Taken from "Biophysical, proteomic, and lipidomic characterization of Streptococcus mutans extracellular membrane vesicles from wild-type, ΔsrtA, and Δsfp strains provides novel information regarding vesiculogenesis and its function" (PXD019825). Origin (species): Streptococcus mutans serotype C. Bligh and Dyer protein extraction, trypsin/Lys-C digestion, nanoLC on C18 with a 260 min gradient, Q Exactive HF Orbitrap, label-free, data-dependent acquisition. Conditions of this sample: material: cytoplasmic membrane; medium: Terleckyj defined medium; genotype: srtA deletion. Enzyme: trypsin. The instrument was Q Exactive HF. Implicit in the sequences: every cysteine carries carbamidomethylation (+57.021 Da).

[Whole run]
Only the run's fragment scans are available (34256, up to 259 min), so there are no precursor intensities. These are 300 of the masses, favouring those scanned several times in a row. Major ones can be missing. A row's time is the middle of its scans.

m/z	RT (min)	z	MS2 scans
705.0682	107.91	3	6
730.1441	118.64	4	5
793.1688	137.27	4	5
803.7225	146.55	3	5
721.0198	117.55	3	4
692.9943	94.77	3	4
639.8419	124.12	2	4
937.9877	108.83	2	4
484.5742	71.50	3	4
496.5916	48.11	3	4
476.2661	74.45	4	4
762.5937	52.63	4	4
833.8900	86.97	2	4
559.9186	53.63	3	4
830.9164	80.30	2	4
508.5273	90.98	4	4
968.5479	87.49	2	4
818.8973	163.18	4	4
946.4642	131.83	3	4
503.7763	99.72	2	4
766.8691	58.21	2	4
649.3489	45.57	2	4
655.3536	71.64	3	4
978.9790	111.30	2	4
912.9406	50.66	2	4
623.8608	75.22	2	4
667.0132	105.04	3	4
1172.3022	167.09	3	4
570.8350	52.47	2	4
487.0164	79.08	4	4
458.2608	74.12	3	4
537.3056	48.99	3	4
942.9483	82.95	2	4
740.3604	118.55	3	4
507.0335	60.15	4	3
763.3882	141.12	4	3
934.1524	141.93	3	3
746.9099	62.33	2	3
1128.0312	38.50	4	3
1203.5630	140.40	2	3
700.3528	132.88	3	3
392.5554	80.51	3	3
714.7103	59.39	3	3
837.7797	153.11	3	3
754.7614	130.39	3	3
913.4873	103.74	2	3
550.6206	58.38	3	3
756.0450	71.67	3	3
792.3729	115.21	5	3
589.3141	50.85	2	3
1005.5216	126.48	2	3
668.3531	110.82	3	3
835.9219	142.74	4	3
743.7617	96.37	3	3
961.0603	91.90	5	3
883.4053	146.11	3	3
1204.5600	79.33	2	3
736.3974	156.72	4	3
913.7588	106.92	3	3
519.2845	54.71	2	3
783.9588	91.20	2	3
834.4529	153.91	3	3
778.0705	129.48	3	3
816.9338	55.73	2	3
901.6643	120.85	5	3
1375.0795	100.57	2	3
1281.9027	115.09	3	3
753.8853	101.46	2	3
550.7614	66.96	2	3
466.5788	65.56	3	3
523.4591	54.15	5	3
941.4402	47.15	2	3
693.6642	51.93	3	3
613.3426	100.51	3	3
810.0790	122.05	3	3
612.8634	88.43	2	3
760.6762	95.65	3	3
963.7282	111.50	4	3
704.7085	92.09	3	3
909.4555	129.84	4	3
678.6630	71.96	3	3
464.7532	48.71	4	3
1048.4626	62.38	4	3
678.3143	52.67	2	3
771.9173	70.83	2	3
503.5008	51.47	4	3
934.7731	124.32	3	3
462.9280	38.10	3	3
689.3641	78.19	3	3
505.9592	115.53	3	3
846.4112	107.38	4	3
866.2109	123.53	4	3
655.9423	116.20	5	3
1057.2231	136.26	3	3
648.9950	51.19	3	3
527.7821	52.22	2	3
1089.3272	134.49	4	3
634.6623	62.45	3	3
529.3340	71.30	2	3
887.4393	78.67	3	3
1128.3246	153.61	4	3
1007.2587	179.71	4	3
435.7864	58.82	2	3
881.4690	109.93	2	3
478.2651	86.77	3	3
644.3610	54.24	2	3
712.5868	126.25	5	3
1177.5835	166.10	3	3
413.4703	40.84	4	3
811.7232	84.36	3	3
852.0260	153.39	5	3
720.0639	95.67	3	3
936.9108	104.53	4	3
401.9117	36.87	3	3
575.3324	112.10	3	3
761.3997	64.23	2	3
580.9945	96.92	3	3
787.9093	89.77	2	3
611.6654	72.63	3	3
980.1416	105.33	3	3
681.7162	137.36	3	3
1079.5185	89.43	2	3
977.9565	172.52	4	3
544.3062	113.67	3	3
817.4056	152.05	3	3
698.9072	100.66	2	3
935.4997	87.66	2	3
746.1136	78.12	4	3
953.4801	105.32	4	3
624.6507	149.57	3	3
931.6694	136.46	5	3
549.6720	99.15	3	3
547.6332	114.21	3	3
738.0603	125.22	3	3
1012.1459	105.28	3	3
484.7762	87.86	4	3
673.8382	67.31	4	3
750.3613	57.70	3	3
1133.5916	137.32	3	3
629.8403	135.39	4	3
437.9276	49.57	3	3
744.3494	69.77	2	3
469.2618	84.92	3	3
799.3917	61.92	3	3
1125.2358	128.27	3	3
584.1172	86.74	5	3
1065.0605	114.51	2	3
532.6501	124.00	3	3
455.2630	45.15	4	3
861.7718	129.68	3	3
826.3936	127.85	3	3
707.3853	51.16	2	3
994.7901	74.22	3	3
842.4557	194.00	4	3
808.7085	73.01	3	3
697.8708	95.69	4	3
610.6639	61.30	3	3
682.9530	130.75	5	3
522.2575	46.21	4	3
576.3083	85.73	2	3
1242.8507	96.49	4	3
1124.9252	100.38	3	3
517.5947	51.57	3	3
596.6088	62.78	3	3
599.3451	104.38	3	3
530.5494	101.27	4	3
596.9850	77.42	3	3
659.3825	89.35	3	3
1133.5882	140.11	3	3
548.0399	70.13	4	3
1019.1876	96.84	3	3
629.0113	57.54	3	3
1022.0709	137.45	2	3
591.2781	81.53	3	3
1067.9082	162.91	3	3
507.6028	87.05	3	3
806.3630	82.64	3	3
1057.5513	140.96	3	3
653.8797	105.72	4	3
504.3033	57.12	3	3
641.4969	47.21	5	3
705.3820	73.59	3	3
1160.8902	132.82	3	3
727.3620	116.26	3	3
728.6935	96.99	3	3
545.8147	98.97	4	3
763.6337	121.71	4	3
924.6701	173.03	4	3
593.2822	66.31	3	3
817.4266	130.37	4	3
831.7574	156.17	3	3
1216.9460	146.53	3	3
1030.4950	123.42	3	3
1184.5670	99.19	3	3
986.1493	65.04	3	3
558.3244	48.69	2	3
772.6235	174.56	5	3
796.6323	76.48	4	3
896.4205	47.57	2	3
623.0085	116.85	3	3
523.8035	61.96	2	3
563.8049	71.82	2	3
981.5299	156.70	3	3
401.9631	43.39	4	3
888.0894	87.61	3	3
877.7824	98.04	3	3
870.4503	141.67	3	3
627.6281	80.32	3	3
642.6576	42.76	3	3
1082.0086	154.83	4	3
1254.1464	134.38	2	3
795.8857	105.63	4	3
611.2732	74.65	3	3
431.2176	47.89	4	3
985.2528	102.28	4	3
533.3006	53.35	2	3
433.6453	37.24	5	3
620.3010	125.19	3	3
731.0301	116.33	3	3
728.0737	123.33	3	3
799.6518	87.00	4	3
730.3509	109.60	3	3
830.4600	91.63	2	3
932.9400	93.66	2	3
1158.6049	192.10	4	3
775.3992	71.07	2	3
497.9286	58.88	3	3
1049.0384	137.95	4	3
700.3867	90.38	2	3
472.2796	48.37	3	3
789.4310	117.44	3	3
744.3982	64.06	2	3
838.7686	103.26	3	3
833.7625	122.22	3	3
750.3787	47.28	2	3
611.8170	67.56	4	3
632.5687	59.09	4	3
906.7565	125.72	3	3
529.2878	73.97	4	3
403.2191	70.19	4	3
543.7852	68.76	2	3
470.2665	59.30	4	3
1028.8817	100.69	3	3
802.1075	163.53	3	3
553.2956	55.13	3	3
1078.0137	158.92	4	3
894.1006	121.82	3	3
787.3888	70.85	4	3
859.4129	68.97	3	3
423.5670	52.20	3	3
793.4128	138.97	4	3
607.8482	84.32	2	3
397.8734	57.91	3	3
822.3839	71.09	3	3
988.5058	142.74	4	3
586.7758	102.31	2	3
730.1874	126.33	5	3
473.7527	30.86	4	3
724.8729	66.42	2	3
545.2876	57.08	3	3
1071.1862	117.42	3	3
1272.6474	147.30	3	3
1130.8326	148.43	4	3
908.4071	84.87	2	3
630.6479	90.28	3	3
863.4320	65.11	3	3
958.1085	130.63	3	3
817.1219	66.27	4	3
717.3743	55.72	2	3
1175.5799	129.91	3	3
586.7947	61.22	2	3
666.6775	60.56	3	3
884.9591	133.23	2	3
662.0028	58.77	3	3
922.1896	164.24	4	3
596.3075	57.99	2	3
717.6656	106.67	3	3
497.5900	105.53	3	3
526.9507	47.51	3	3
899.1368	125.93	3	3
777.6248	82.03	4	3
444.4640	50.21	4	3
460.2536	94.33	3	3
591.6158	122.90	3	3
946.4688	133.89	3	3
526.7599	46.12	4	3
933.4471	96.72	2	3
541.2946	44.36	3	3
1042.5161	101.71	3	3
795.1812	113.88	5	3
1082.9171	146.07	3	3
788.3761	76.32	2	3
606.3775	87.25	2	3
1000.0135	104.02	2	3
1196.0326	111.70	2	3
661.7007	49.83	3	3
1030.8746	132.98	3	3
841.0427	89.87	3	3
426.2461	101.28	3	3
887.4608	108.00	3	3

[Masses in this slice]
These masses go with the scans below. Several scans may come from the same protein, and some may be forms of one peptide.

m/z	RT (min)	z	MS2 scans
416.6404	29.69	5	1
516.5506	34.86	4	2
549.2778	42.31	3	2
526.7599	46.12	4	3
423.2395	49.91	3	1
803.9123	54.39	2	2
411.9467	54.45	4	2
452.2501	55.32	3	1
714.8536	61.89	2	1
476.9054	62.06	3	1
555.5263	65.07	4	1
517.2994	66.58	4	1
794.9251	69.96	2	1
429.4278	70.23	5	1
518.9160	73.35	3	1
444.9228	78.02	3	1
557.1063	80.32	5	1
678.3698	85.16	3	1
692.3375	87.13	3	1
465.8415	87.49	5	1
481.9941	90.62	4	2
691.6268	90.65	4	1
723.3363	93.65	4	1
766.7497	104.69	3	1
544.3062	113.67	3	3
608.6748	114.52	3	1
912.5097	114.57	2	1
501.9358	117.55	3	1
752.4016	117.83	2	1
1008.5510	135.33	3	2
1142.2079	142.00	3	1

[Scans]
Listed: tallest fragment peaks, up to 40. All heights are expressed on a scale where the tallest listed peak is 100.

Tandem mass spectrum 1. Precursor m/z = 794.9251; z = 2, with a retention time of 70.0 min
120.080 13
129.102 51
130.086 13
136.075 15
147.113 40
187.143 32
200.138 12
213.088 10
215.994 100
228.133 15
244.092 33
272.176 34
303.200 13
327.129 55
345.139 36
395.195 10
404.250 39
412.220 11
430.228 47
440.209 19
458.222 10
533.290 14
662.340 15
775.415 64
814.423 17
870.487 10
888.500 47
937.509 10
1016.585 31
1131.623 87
Sequence: GGETIDKIIEETGVK
Posterior probability: 0.99
Other contenders: none close
Peak assignments: y1-H2O (129.102), y1-NH3 (130.086), y1 (147.113), b3 (244.092), y3 (303.200), b4-H2O (327.129), b4 (345.139), y4 (404.250), a5 (430.228), b5-H2O (440.209), b5 (458.222), y5 (533.290), y6 (662.340), y7 (775.415), b8 (814.423), y8-H2O (870.487), y8 (888.500), y9 (1016.585), y10 (1131.623)

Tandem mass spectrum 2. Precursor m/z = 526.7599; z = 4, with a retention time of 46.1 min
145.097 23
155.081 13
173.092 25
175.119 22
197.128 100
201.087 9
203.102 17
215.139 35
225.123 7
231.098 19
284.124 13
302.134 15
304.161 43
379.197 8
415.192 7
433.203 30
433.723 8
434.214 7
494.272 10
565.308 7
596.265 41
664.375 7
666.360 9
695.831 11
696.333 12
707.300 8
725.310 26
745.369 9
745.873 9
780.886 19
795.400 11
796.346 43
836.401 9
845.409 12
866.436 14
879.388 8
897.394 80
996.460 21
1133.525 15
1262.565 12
Sequence: EIATEAVKEHVTAEYEER
Posterior probability: 0.99
Other contenders: none close
Peak assignments: int(AT-CO) (145.097), int(AT-H2O) (155.081), int(AT) (173.092), y1 (175.119), int(EA) (201.087), int(TE-CO) (203.102), a2 (215.139), b2-H2O (225.123), int(TE) (231.098), int(ATE-H2O) (284.124), int(ATE) (302.134), y2 (304.161), y3-H2O (415.192), y3 (433.203), int(VKEH) (494.272), y4 (596.265), y11 2+ (695.831), y11 2+ iso1 (696.333), y5-H2O (707.300), y5 (725.310), y12 2+ (745.369), b14-H2O 2+ (745.873), y13 2+ (780.886), y6 (796.346), y14 2+ (845.409), y7-H2O (879.388), y7 (897.394), y8 (996.460), y9 (1133.525), y10 (1262.565)

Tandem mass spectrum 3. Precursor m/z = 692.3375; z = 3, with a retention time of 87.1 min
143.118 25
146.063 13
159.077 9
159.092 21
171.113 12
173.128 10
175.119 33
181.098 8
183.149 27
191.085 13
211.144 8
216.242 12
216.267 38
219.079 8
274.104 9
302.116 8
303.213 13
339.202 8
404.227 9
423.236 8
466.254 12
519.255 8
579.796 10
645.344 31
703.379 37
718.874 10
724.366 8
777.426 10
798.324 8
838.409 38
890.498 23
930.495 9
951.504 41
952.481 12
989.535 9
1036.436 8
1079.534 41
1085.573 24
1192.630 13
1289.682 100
Sequence: MSTGDFFPLQINYEEKR
Posterior probability: 0.99
Other contenders: none close
Peak assignments: int(TG) (159.077), y1 (175.119), int(PL-CO) (183.149), a2 (191.085), int(PL) (211.144), b2 (219.079), int(TGD) (274.104), b3-H2O (302.116), y2 (303.213), int(PLQ) (339.202), int(QINY) (519.255), y10 2+ (645.344), y11 2+ (718.874), y5 (724.366), y6 (838.409), y7 (951.504), y8 (1079.534), y9 (1192.630), y10 (1289.682)

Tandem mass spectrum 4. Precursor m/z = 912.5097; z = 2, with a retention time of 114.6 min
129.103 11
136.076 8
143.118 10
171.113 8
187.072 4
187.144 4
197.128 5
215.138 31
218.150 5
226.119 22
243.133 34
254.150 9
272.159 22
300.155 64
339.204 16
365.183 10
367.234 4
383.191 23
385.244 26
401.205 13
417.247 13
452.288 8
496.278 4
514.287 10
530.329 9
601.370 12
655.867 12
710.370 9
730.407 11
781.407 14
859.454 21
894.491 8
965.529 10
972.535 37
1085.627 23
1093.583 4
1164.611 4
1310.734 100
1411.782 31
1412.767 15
Sequence: IEGITPQILEEALAQAK
Posterior probability: 0.99
Other contenders: none close
Peak assignments: y1-H2O (129.103), int(GI-CO) (143.118), int(GI) (171.113), int(EG) (187.072), a2 (215.138), y2 (218.150), int(PQ) (226.119), b2 (243.133), a3 (272.159), b3 (300.155), int(PQI) (339.204), int(EGIT) (401.205), y4 (417.247), int(PQIL) (452.288), b5-H2O (496.278), b5 (514.287), y5 (530.329), y6 (601.370), y12 2+ (655.867), int(PQILEE) (710.370), y7 (730.407), y8 (859.454), y9 (972.535), y10 (1085.627), y12 (1310.734), y13 (1411.782)

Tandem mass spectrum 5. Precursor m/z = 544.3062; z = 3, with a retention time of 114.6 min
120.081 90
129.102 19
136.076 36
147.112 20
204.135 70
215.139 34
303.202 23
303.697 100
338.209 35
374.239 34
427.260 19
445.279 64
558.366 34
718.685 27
Sequence: ELIAFQEEIIAAVGK
Posterior probability: 0.99
Other contenders: none close
Peak assignments: imm(F) (120.081), y1-H2O (129.102), y1 (147.112), y2 (204.135), a2 (215.139), y3 (303.202), b3-H2O (338.209), y4 (374.239), b4 (427.260), y5 (445.279), y6 (558.366)

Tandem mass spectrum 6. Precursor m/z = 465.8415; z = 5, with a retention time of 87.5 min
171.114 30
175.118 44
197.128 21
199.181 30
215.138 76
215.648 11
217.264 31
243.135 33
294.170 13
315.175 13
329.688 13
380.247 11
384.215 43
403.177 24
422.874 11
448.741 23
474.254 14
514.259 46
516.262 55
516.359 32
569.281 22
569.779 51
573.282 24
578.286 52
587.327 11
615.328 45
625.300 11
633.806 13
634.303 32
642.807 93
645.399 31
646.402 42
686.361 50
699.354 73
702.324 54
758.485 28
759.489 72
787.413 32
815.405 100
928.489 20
Sequence: IMRDVAEILEQMEHAEVRR
Posterior probability: 0.99
Other contenders: none close
Peak assignments: int(VA) (171.114), y1 (175.118), int(EI-CO) (215.138), y3 2+ (215.648), int(EI) (243.135), y6 2+ (384.215), int(MRD) (403.177), y7 2+ (448.741), y8 2+ (514.259), b4 (516.262), y9-H2O 2+ (569.281), y9-NH3 2+ (569.779), y9 2+ (578.286), a5 (587.327), b5 (615.328), y10-H2O 2+ (633.806), y10-NH3 2+ (634.303), y10 2+ (642.807), b6 (686.361), y11 2+ (699.354), a7 (787.413), b7 (815.405), b8 (928.489)

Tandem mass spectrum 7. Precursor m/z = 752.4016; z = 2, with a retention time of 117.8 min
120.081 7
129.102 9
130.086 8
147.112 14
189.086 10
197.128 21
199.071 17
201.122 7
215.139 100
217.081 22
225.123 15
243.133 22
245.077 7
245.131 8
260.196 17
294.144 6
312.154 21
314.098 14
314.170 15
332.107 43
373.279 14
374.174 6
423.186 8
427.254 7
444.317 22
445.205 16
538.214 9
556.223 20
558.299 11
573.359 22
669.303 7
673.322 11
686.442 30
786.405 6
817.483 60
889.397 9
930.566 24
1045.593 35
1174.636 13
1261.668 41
Sequence: ELSEDIMLEALLK
Posterior probability: 0.99
Other contenders: none close
Peak assignments: y1-H2O (129.102), y1-NH3 (130.086), y1 (147.112), int(SE-CO) (189.086), int(SE-H2O) (199.071), int(LS) (201.122), a2 (215.139), int(SE) (217.081), b2-H2O (225.123), b2 (243.133), int(ED) (245.077), int(IM) (245.131), y2 (260.196), b3-H2O (312.154), int(SED-H2O) (314.098), int(LEA) (314.170), int(SED) (332.107), y3 (373.279), int(MLE) (374.174), int(LEAL) (427.254), y4 (444.317), b5-H2O (556.223), y5 (573.359), b6-H2O (669.303), y6 (686.442), y7 (817.483), y8 (930.566), y9 (1045.593), y10 (1174.636), y11 (1261.668)

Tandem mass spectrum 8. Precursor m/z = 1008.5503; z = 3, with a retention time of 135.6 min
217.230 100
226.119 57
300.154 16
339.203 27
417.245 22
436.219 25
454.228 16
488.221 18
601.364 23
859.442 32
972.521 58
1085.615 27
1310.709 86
Compared with scan 4, this peptide measures about 1199.62 Da heavier. Recurring here: scan 4's y4, y6, y8, y9, y10 and y12.
Sequence: EGITALQMDIKIEGITPQILEEALAQAK
Posterior probability: 0.90
Other contenders: none close
Peak assignments: int(PQ) (226.119), b3 (300.154), int(PQI) (339.203), y4 (417.245), b5-H2O (454.228), y6 (601.364), y8 (859.442), y9 (972.521), y10 (1085.615), y12 (1310.709)

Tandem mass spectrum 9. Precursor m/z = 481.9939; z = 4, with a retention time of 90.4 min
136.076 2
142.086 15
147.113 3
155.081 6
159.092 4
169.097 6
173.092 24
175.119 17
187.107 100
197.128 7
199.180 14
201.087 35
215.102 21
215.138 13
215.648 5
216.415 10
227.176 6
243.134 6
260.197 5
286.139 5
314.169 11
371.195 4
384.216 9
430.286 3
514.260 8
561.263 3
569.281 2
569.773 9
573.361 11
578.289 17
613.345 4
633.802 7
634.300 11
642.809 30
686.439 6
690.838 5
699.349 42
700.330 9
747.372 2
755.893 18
Against scan 6, the neutral mass is about 400.22 Da lighter. Recurring here: that scan's y1, y3 2+, y6 2+, y8 2+, y9 2+, y10 2+ and y11 2+. Moved by the same mass: that scan's b5 to 215.102 (b2 here), b6 to 286.139 (b3 here).
Sequence: DVAEILEQMEHAEVRR
Posterior probability: 0.99
Other contenders: none close
Peak assignments: int(AE-CO) (173.092), y1 (175.119), a2 (187.107), int(IL-CO) (199.180), int(AE) (201.087), b2 (215.102), int(EI-CO) (215.138), y3 2+ (215.648), int(IL) (227.176), int(EI) (243.134), b3 (286.139), int(AEI) (314.169), y6 2+ (384.216), y3 (430.286), y8 2+ (514.260), y9-H2O 2+ (569.281), y9-NH3 2+ (569.773), y9 2+ (578.289), y5-NH3 (613.345), y10-H2O 2+ (633.802), y10-NH3 2+ (634.300), y10 2+ (642.809), y11-NH3 2+ (690.838), y11 2+ (699.349), y12-NH3 2+ (747.372), y12 2+ (755.893)

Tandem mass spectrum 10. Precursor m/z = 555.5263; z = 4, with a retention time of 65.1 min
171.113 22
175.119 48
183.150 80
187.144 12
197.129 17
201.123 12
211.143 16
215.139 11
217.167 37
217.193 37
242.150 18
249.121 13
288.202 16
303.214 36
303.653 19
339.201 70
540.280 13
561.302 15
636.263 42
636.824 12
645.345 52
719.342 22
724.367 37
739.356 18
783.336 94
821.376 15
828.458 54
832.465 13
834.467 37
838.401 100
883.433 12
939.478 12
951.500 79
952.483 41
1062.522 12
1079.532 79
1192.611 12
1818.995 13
Compared with scan 3, this peptide measures about 144.09 Da heavier. The peaks in common include that scan's y1, y2, y5, y6, y7, y8, y9 and y10 2+.
Sequence: KM(ox)STGDFFPLQINYEEKR
Posterior probability: 0.99
Other contenders: none close
Peak assignments: y1 (175.119), int(PL-CO) (183.150), int(PL) (211.143), int(LQ) (242.150), y2 (303.214), int(PLQ) (339.201), y8 2+ (540.280), y4 (561.302), b6 (636.263), y10-NH3 2+ (636.824), y10 2+ (645.345), y5 (724.367), b13-H2O 2+ (739.356), b7 (783.336), y6-NH3 (821.376), y6 (838.401), y7 (951.500), y8-NH3 (1062.522), y8 (1079.532), y9 (1192.611)

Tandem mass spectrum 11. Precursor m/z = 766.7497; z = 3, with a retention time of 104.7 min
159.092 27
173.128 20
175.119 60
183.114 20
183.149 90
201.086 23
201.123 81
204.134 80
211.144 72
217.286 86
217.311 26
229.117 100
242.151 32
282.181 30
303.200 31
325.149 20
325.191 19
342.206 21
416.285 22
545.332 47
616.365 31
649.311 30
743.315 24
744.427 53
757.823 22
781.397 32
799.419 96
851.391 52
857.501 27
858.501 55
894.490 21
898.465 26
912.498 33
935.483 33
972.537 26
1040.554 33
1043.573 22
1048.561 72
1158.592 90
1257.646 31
Sequence: EKAEVELLQVDADLQAEIVGK picked at isotope +1
Posterior probability: 0.99
Other contenders: none close
Peak assignments: y2 (204.134), y3 (303.200), y4 (416.285), y5 (545.332), y6 (616.365), y7 (744.427), b7-H2O (781.397), b7 (799.419), y8 (857.501), y8 iso1 (858.501), b8-H2O (894.490), b8 (912.498), y9 (972.537), b9 (1040.554), y10 (1043.573), y11 (1158.592), y12 (1257.646)

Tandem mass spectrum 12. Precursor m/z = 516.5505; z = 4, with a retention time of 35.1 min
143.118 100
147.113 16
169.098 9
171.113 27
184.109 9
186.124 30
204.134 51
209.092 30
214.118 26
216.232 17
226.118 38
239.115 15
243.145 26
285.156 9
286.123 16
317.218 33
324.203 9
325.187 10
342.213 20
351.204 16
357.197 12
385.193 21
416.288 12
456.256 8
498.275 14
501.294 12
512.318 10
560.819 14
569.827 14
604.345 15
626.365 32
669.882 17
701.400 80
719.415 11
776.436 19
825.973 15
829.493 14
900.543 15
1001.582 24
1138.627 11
Sequence: AVNKVNVSLHTAKPGMVIGK
Posterior probability: 0.99
Other contenders: none close
Peak assignments: a2 (143.118), y1 (147.113), b2 (171.113), y2-H2O (186.124), y2 (204.134), int(VN) (214.118), int(HT) (239.115), int(NK) (243.145), b3 (285.156), int(PGM) (286.123), y3 (317.218), int(VNK) (342.213), y7 2+ (351.204), int(PGMV) (385.193), y4 (416.288), int(NKVN) (456.256), int(PGMVI) (498.275), y10 2+ (501.294), b5 (512.318), y11-H2O 2+ (560.819), y11 2+ (569.827), y6 (604.345), b6 (626.365), y13 2+ (669.882), y7 (701.400), y14 2+ (719.415), y15 2+ (776.436), y16 2+ (825.973), y8 (829.493), y10 (1001.582)

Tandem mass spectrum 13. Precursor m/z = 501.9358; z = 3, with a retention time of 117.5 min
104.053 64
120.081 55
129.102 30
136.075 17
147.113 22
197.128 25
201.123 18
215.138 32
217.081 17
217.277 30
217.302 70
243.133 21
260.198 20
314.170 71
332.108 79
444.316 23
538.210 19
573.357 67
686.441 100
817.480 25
Same neutral mass as scan 7, at another charge and at about the same time. Shared peaks include that scan's b2, y1, y2, y4, y5, y6 and y7.
Sequence: ELSEDIMLEALLK
Posterior probability: 0.99
Other contenders: none close
Peak assignments: imm(M) (104.053), y1-H2O (129.102), y1 (147.113), int(LS) (201.123), a2 (215.138), int(SE) (217.081), b2 (243.133), y2 (260.198), int(LEA) (314.170), int(SED) (332.108), y4 (444.316), y5 (573.357), y6 (686.441), y7 (817.480)

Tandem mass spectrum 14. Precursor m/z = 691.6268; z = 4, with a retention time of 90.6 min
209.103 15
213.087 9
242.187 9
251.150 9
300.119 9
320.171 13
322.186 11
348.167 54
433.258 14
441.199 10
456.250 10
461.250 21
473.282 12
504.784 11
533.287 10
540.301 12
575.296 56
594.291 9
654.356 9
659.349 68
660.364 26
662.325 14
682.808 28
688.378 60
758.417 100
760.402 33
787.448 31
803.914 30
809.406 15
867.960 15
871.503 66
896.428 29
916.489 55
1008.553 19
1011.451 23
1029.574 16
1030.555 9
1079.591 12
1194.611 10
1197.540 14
Sequence: (pyro)-QVHINIVEIKSPDLDAHLVGENIAR
Posterior probability: 0.99
Other contenders: none close
Peak assignments: int(AH) (209.103), int(PD) (213.087), int(IK) (242.187), int(HI) (251.150), int(SPD) (300.119), a3 (320.171), int(AHL) (322.186), b3 (348.167), a4 (433.258), int(PDLD) (441.199), b4 (461.250), y4 (473.282), y9 2+ (504.784), y10 2+ (540.301), b5 (575.296), y12 2+ (654.356), y6 (659.349), b6 (688.378), y7 (758.417), y14 2+ (760.402), b7 (787.448), y15 2+ (803.914), y16 2+ (867.960), y8 (871.503), b8 (916.489), y9 (1008.553), b9 (1029.574), y10 (1079.591), y11 (1194.611)

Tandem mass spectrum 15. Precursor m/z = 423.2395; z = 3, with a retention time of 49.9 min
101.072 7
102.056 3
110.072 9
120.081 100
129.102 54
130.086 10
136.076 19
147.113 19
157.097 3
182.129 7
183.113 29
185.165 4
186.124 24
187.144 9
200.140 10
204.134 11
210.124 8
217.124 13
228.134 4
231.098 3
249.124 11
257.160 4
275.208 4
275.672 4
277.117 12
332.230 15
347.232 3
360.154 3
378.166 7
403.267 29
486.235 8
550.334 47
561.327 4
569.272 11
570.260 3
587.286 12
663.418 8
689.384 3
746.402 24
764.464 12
Sequence: QVFETIFAGKK
Posterior probability: 0.99
Other contenders: none close
Peak assignments: a1 (101.072), imm(E) (102.056), imm(F) (120.081), y1-H2O (129.102), y1-NH3 (130.086), y1 (147.113), int(GK) (186.124), a2 (200.140), b2-H2O (210.124), b2 (228.134), int(ET) (231.098), int(FE-CO) (249.124), int(AGK) (257.160), y2 (275.208), y5 2+ (275.672), int(FE) (277.117), y3 (332.230), int(FET-H2O) (360.154), int(FET) (378.166), y4 (403.267), b4-H2O (486.235), y5 (550.334), y10-H2O 2+ (561.327), b5-H2O (587.286), y6 (663.418), y7 (764.464)

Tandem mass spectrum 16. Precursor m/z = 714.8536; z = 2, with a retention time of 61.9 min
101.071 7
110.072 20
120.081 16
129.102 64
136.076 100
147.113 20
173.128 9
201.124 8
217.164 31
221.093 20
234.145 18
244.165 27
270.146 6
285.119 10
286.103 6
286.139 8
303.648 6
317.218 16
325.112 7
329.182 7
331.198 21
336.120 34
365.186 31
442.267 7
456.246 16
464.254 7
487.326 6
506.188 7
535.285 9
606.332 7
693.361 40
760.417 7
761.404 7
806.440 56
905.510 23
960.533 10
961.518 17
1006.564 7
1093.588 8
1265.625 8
Sequence: YGDSTVLSAAVMSK
Posterior probability: 0.99
Other contenders: none close
Peak assignments: y1-H2O (129.102), imm(Y) (136.076), y1 (147.113), int(TV-CO) (173.128), int(TV) (201.124), b2 (221.093), y2 (234.145), int(SAAV) (329.182), b3 (336.120), y3 (365.186), y4 (464.254), b5-H2O (506.188), y5 (535.285), y6 (606.332), y7 (693.361), y8 (806.440), y9 (905.510), y10 (1006.564), y11 (1093.588), y13 (1265.625)

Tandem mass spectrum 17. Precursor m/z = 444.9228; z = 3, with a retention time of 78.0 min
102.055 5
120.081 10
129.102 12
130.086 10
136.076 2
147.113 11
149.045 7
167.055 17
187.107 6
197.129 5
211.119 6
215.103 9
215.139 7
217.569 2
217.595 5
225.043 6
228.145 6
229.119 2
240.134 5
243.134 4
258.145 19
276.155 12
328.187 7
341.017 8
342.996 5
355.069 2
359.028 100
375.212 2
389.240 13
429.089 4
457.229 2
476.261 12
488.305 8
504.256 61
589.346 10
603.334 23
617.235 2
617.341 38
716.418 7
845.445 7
Sequence: ARFEILDVIEK
Posterior probability: 0.99
Other contenders: none close
Peak assignments: imm(E) (102.055), imm(F) (120.081), y1-H2O (129.102), y1-NH3 (130.086), y1 (147.113), int(DV-CO) (187.107), b2-NH3 (211.119), int(DV) (215.103), int(EI-CO) (215.139), b2 (228.145), int(LD) (229.119), int(EI) (243.134), y2-H2O (258.145), y2 (276.155), int(LDV) (328.187), b3 (375.212), y3 (389.240), int(DVIE) (457.229), a4 (476.261), y4 (488.305), b4 (504.256), a5 (589.346), y5 (603.334), b5 (617.341), y6 (716.418), b7 (845.445)

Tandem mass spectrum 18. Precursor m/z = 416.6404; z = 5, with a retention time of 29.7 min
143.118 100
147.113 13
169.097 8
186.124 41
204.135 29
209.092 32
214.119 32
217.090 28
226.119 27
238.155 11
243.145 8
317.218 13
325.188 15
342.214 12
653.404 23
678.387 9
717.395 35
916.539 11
Relative to scan 12, this peptide measures about 15.99 Da heavier. Recurring here: that scan's y1, y2 and y3. Moved by the same mass: that scan's y7 to 717.395.
Sequence: AVNKVNVSLHTAKPGM(ox)VIGK
Posterior probability: 0.90
Other contenders: none close
Peak assignments: a2 (143.118), y1 (147.113), y2-H2O (186.124), y2 (204.135), int(VN) (214.119), int(NK) (243.145), y3 (317.218), int(VNK) (342.214), y7 (717.395), y9 (916.539)

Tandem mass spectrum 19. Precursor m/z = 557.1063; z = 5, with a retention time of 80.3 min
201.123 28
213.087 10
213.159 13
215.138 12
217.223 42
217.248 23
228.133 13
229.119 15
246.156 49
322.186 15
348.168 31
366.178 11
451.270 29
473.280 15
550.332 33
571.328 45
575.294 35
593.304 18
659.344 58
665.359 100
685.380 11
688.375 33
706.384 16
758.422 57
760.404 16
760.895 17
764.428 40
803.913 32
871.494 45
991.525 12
Against scan 14, the neutral mass is about 18.02 Da heavier. Shared peaks include scan 14's y4, y6, y7, y8, y14 2+ and y15 2+. Shifted by that mass: scan 14's b3 to 366.178, b5 to 593.304, b6 to 706.384.
Sequence: Q(deam)VHINIVEIKSPDLDAHLVGENIAR
Posterior probability: 0.85
Other contenders: none close
Peak assignments: a2 (201.123), int(PD) (213.087), int(IV) (213.159), int(IN) (228.133), b2 (229.119), y2 (246.156), int(AHL) (322.186), b3-H2O (348.168), b3 (366.178), y4 (473.280), b5-H2O (575.294), b5 (593.304), y6 (659.344), b6-H2O (688.375), b6 (706.384), y7 (758.422), y14 2+ (760.404), y15 2+ (803.913), y8 (871.494), y9-NH3 (991.525)

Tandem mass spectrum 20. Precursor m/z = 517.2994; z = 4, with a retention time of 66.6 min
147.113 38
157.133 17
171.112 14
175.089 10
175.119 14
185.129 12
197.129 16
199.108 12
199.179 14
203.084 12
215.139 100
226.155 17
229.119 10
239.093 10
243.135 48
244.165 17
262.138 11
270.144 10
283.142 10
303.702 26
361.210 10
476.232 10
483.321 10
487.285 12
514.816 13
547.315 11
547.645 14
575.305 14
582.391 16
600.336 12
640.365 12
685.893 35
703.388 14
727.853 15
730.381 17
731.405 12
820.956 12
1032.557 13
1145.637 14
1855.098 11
Sequence: LELAPTAPKIDTIKVDVDK
Posterior probability: 0.99
Other contenders: none close
Peak assignments: y1 (147.113), int(LA-CO) (157.133), int(PT-CO) (171.112), int(LA) (185.129), int(PT) (199.108), a2 (215.139), int(PK) (226.155), int(ID) (229.119), b2 (243.135), y2 (262.138), int(APT) (270.144), y3 (361.210), y4 (476.232), y15 3+ (547.315), y15 3+ iso1 (547.645), y5 (575.305), y12 2+ (685.893), y6 (703.388), y9 (1032.557), y10 (1145.637)

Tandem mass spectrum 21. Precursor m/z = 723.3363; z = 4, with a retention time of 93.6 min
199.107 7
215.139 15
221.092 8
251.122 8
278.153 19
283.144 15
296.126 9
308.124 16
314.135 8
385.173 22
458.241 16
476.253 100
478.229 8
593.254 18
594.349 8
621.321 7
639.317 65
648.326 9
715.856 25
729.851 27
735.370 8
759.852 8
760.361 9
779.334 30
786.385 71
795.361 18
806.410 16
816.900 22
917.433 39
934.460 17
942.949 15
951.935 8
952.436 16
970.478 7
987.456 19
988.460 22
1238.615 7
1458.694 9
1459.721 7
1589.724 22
Sequence: YGSLTESLHHIGYMPSEAMFYPTMK
Posterior probability: 0.99
Other contenders: none close
Peak assignments: int(PT) (199.107), int(LT) (215.139), b2 (221.092), y2 (278.153), int(PSE-H2O) (296.126), b3 (308.124), int(PSE) (314.135), int(PSEA) (385.173), y4-H2O (458.241), y4 (476.253), y5 (639.317), b12 2+ (648.326), b13 2+ (729.851), y6 (786.385), y7 (917.433), b17 2+ (951.935), b17 2+ iso1 (952.436), b18 2+ (987.456), b9 (988.460), b11 (1238.615), b13 (1458.694), b14 (1589.724)

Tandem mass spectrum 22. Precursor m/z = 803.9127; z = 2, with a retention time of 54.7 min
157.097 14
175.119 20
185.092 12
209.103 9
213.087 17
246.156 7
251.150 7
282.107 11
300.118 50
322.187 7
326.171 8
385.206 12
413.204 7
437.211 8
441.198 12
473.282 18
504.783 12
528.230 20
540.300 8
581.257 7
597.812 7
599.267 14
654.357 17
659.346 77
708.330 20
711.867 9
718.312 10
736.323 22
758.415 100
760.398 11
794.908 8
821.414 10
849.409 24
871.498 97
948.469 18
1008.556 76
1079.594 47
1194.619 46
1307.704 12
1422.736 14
Relative to scan 14, this peptide measures about 1156.67 Da lighter. Recurring here: scan 14's y8, y9, y9 2+, y10, y10 2+, y11, y12 2+ and y14 2+.
Sequence: SPDLDAHLVGENIAR
Posterior probability: 0.99
Other contenders: none close
Peak assignments: a2 (157.097), y1 (175.119), b2 (185.092), int(AH) (209.103), int(PD) (213.087), y2 (246.156), int(HL) (251.150), b3-H2O (282.107), b3 (300.118), int(AHL) (322.187), int(PDL) (326.171), a4 (385.206), b4 (413.204), int(LDAH) (437.211), int(PDLD) (441.198), y4 (473.282), y9 2+ (504.783), b5 (528.230), y10 2+ (540.300), b6-H2O (581.257), y11 2+ (597.812), b6 (599.267), y12 2+ (654.357), y6 (659.346), a7 (708.330), y13 2+ (711.867), b7-H2O (718.312), b7 (736.323), y7 (758.415), y14 2+ (760.398), precursor-H2O 2+ (794.908), a8 (821.414), b8 (849.409), y8 (871.498), b9 (948.469), y9 (1008.556), y10 (1079.594), y11 (1194.619), y12 (1307.704), y13 (1422.736)

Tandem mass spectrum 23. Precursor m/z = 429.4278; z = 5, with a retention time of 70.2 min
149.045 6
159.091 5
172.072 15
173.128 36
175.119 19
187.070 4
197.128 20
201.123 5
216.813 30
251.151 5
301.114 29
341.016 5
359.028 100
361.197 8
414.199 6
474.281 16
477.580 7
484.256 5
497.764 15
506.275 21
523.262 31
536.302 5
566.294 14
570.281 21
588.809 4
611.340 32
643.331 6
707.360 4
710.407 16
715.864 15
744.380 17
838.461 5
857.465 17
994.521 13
Sequence: NGEIVTVDAIHHLTHSMLR
Posterior probability: 0.99
Other contenders: none close
Peak assignments: b2 (172.072), y1 (175.119), b3 (301.114), b4 (414.199), y12 3+ (477.580), y8 2+ (497.764), y4 (506.275), y9 2+ (566.294), y5 (643.331), y12-NH3 2+ (707.360), y12 2+ (715.864), y6 (744.380), y7 (857.465), y8 (994.521)
Likely also present: FGDEQVHIWR, charge 3, m/z 429.54; its peaks: y2 (361.197), y3 (474.281), y4 (611.340), y5 (710.407), y6 (838.461)

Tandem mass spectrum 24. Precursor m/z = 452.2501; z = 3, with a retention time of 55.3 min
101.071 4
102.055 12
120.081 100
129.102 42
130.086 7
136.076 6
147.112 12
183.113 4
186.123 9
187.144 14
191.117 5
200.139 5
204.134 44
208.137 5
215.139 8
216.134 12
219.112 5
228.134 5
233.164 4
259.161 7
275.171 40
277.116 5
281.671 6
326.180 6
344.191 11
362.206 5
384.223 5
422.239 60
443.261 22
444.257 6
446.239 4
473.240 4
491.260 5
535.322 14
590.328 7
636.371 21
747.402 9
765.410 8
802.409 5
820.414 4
Sequence: SKQVFETIFAGK
Posterior probability: 0.99
Other contenders: none close
Peak assignments: imm(Q) (101.071), imm(E) (102.055), imm(F) (120.081), y1-H2O (129.102), y1-NH3 (130.086), y1 (147.112), y2-H2O (186.123), int(TI-CO) (187.144), int(FA-CO) (191.117), int(QV-CO) (200.139), y2 (204.134), int(TI) (215.139), b2 (216.134), int(FA) (219.112), int(QV) (228.134), y3 (275.171), int(FE) (277.116), b3-H2O (326.180), b3 (344.191), int(TIF) (362.206), y4 (422.239), b4 (443.261), y5 (535.322), b5 (590.328), y6 (636.371), y7-H2O (747.402), y7 (765.410), b7-H2O (802.409), b7 (820.414)

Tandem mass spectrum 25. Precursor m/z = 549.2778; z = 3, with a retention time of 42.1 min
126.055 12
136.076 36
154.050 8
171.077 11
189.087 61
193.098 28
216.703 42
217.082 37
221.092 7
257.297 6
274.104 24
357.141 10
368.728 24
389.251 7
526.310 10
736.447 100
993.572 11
Sequence: SEGYSEGTVPLHTLR
Posterior probability: 0.90
Other contenders: none close
Peak assignments: imm(Y) (136.076), a2 (189.087), int(GY-CO) (193.098), b2 (217.082), int(GY) (221.092), b3 (274.104), y6 2+ (368.728), y3 (389.251), y4 (526.310), y6 (736.447)

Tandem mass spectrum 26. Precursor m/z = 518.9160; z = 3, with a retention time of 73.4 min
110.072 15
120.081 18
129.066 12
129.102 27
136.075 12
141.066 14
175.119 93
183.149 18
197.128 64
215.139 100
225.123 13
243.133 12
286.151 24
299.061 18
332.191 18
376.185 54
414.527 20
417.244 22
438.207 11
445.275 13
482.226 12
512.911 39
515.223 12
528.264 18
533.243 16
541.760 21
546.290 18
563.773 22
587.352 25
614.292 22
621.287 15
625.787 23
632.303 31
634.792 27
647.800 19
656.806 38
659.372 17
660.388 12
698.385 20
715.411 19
Sequence: no reliable match

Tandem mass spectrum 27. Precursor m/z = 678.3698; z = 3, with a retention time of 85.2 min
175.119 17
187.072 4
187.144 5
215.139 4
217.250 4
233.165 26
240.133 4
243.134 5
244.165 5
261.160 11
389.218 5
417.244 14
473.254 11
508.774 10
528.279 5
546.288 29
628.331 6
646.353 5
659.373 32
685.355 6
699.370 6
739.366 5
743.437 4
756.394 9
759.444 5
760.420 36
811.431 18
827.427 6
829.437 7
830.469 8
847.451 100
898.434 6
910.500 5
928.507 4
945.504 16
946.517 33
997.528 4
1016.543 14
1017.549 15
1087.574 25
Sequence: FIQKELADAAVSTIEIER
Posterior probability: 0.99
Other contenders: none close
Peak assignments: y1 (175.119), int(AD) (187.072), int(TI-CO) (187.144), int(TI) (215.139), a2 (233.165), int(EL) (243.134), b2 (261.160), b3 (389.218), y3 (417.244), b8 2+ (473.254), b9 2+ (508.774), y4-H2O (528.279), y4 (546.288), b12-H2O 2+ (628.331), b5 (646.353), y5 (659.373), b6 (759.444), y6 (760.420), y7-H2O (829.437), b7 (830.469), y7 (847.451), y8-H2O (928.507), b8 (945.504), y8 (946.517), b9 (1016.543), y9 (1017.549), b10 (1087.574)

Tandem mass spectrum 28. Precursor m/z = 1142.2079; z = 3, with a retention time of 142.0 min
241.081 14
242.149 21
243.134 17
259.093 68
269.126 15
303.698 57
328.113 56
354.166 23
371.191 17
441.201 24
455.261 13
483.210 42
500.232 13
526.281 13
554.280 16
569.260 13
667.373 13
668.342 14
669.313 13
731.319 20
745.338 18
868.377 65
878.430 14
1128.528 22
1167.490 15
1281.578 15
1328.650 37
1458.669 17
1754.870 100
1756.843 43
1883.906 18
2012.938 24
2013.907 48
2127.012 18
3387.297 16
Sequence: QLEEMNPDDLLIEEPSLESLFLHYYEEK picked at isotope +1
Posterior probability: 0.85
Other contenders: QLEEMN(deam)PDDLLIEEPSLESLFLHYYEEK [0.05]
Peak assignments, assuming the first: int(EE-H2O) (241.081), b2 (242.149), int(LE) (243.134), int(EE) (259.093), int(PDD) (328.113), b3-NH3 (354.166), b3 (371.191), b4-NH3 (483.210), b4 (500.232), int(PDDLL) (554.280), y5 (731.319), y6 (868.377), y8 (1128.528), b10-H2O (1167.490), b11-NH3 (1281.578), y10 (1328.650), y14 (1754.870), y15 (1883.906), y16 (2012.938)

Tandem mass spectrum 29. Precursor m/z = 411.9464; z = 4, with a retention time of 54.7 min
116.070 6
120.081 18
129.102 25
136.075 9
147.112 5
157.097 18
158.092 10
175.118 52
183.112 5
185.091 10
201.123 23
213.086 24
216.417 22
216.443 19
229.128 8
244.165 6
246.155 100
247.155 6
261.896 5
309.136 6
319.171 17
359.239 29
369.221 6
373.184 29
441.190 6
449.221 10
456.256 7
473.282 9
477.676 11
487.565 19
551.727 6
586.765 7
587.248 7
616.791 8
Relative to scan 22, this peptide measures about 37.95 Da heavier. Recurring here: scan 22's b2, y1, y2 and y4. Shifted by that mass, divided by the ion's charge: that scan's y11 2+ to 616.791.
Sequence: SPDLDAHLVGENIAR with a calcium ion in place of two protons (+37.947 Da); the site is not settled
Posterior probability: 0.90
Other contenders: none close
Peak assignments: a2 (157.097), y1-NH3 (158.092), y1 (175.118), b2 (185.091), int(PD) (213.086), y2-NH3 (229.128), y2 (246.155), y3 (359.239), y12 3+ (449.221), y4-NH3 (456.256), y4 (473.282), y13 3+ (487.565), y11 2+ (616.791)

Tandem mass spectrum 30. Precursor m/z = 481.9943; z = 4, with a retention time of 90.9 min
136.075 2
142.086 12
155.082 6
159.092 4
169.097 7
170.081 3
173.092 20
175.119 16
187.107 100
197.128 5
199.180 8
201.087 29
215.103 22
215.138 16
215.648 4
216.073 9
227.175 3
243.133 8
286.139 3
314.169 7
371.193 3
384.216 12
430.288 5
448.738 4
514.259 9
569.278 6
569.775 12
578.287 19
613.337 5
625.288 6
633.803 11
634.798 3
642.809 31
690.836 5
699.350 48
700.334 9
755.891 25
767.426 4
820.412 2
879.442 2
The same precursor as scan 9. The peaks in common include scan 9's y3, y3 2+, y6 2+, y8 2+, y9 2+, y10 2+, y11 2+ and y12 2+.
Sequence: DVAEILEQMEHAEVRR
Posterior probability: 0.99
Other contenders: none close
Peak assignments: int(AE-CO) (173.092), y1 (175.119), a2 (187.107), int(IL-CO) (199.180), int(AE) (201.087), b2 (215.103), int(EI-CO) (215.138), y3 2+ (215.648), int(IL) (227.175), int(EI) (243.133), b3 (286.139), int(AEI) (314.169), int(LEQ) (371.193), y6 2+ (384.216), y3 (430.288), y7 2+ (448.738), y8 2+ (514.259), y9-H2O 2+ (569.278), y9-NH3 2+ (569.775), y9 2+ (578.287), y5-NH3 (613.337), y10-H2O 2+ (633.803), y10 2+ (642.809), y11-NH3 2+ (690.836), y11 2+ (699.350), y12 2+ (755.891), y6 (767.426), y13 2+ (820.412), y7-NH3 (879.442)

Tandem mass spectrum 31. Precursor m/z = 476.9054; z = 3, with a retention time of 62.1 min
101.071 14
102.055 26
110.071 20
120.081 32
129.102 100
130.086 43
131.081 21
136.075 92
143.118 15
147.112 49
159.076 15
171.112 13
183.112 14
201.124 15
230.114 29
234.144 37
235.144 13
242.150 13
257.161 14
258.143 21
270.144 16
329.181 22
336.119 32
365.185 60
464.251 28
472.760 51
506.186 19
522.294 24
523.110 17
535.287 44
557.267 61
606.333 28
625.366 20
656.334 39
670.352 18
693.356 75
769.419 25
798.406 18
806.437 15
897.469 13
Same neutral mass as scan 16, at another charge and at about the same time. Recurring here: scan 16's y1, y2, y3, y4, y5, y6, y7 and y8.
Sequence: YGDSTVLSAAVMSK
Posterior probability: 0.99
Other contenders: none close
Peak assignments: y1-H2O (129.102), y1-NH3 (130.086), int(SA-CO) (131.081), imm(Y) (136.075), int(AV-CO) (143.118), y1 (147.112), int(SA) (159.076), int(AV) (171.112), int(TV-H2O) (183.112), int(TV) (201.124), int(SAA) (230.114), y2 (234.144), int(AAV) (242.150), int(SAAV) (329.181), b3 (336.119), y3 (365.185), y4 (464.251), b5-H2O (506.186), y5 (535.287), y6 (606.333), y7 (693.356), y8 (806.437)

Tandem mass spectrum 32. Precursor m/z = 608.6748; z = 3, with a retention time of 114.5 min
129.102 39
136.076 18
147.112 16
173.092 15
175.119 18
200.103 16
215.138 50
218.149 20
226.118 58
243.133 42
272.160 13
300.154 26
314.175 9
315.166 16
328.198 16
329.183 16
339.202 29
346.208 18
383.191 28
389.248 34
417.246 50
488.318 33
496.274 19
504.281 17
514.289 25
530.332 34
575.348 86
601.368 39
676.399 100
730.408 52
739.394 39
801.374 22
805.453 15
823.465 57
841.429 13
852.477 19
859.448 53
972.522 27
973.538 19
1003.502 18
Same neutral mass as scan 4, in a different charge state and at about the same time. The peaks in common include scan 4's b5, y2, y4, y5, y6, y7, y8 and y9.
Sequence: IEGITPQILEEALAQAK
Posterior probability: 0.99
Other contenders: none close
Peak assignments: y1-H2O (129.102), y1 (147.112), int(AQ) (200.103), a2 (215.138), y2 (218.149), int(PQ) (226.118), b2 (243.133), a3 (272.160), b3 (300.154), y3-H2O (328.198), y3-NH3 (329.183), int(PQI) (339.202), y3 (346.208), y4 (417.246), b5-H2O (496.274), b5 (514.289), y5 (530.332), y6 (601.368), y7 (730.408), b7 (739.394), y8-H2O (841.429), b8 (852.477), y8 (859.448), y9 (972.522)
Likely also present: EADIKFDLAFTSVLTR, charge 3, m/z 609.33; its peaks: y1 (175.119), y3 (389.248), y4 (488.318), y5 (575.348), y6 (676.399), y7 (823.465), b9 (1003.502)

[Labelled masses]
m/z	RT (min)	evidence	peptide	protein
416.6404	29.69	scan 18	AVNKVNVSLHTAKPGM(ox)VIGK	rpsC
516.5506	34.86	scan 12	AVNKVNVSLHTAKPGMVIGK	rpsC
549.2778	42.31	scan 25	SEGYSEGTVPLHTLR	rpsC
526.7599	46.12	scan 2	EIATEAVKEHVTAEYEER	pnp
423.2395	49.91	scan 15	QVFETIFAGKK	pnp
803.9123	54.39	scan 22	SPDLDAHLVGENIAR	rpsC
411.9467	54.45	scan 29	SPDLDAHLVGENIAR with a calcium ion in place of two protons (+37.947 Da) (unlocalised)	rpsC
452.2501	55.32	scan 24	SKQVFETIFAGK	pnp
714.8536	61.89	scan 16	YGDSTVLSAAVMSK	pnp
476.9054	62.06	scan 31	YGDSTVLSAAVMSK	pnp
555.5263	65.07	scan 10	KM(ox)STGDFFPLQINYEEKR	pnp
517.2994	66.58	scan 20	LELAPTAPKIDTIKVDVDK	pnp
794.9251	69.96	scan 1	GGETIDKIIEETGVK	pnp
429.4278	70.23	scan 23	NGEIVTVDAIHHLTHSMLR	ABC transporter ATP-binding protein (A0AAX1K4M4)
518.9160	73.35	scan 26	unlabelled	-
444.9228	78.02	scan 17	ARFEILDVIEK	pnp
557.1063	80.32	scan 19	Q(deam)VHINIVEIKSPDLDAHLVGENIAR	rpsC
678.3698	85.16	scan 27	FIQKELADAAVSTIEIER	rpsC
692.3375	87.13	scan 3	MSTGDFFPLQINYEEKR	pnp
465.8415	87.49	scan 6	IMRDVAEILEQMEHAEVRR	pnp
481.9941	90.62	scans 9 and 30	DVAEILEQMEHAEVRR	pnp
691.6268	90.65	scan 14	(pyro)-QVHINIVEIKSPDLDAHLVGENIAR	rpsC
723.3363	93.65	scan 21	YGSLTESLHHIGYMPSEAMFYPTMK	ABC transporter ATP-binding protein (A0AAX1K4M4)
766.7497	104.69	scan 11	EKAEVELLQVDADLQAEIVGK picked at isotope +1	pnp
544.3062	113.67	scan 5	ELIAFQEEIIAAVGK	pnp
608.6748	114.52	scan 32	IEGITPQILEEALAQAK	pnp
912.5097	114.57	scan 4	IEGITPQILEEALAQAK	pnp
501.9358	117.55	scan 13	ELSEDIMLEALLK	pnp
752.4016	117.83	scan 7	ELSEDIMLEALLK	pnp
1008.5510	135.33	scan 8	EGITALQMDIKIEGITPQILEEALAQAK	pnp
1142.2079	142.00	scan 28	QLEEMNPDDLLIEEPSLESLFLHYYEEK picked at isotope +1	ABC transporter ATP-binding protein (A0AAX1K4M4)

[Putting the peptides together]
- Scans 1, 2, 3, 4, 5, 6, 7, 8, 9, 10, 11, 13, 15, 16, 17, 20, 24, 30, 31 and 32: 16 peptides of Polyribonucleotide nucleotidyltransferase (pnp, Q8DWB2). These scans cover residues 2-14, 34-65, 193-205, 212-247, 265-282, 292-310, 503-530, 532-542, 549-567 and 575-589 of its 730 residues.
- Scans 12, 14, 18, 19, 22, 25, 27 and 29: 5 peptides of Small ribosomal subunit protein uS3 (rpsC, P59186). These scans cover residues 41-78, 97-121 and 164-178 of its 217 residues.
- Scans 21, 23 and 28: 3 peptides of ABC transporter ATP-binding protein (IGS65_002910, A0AAX1K4M4). These scans cover residues 73-97, 209-227 and 252-279 of its 286 residues.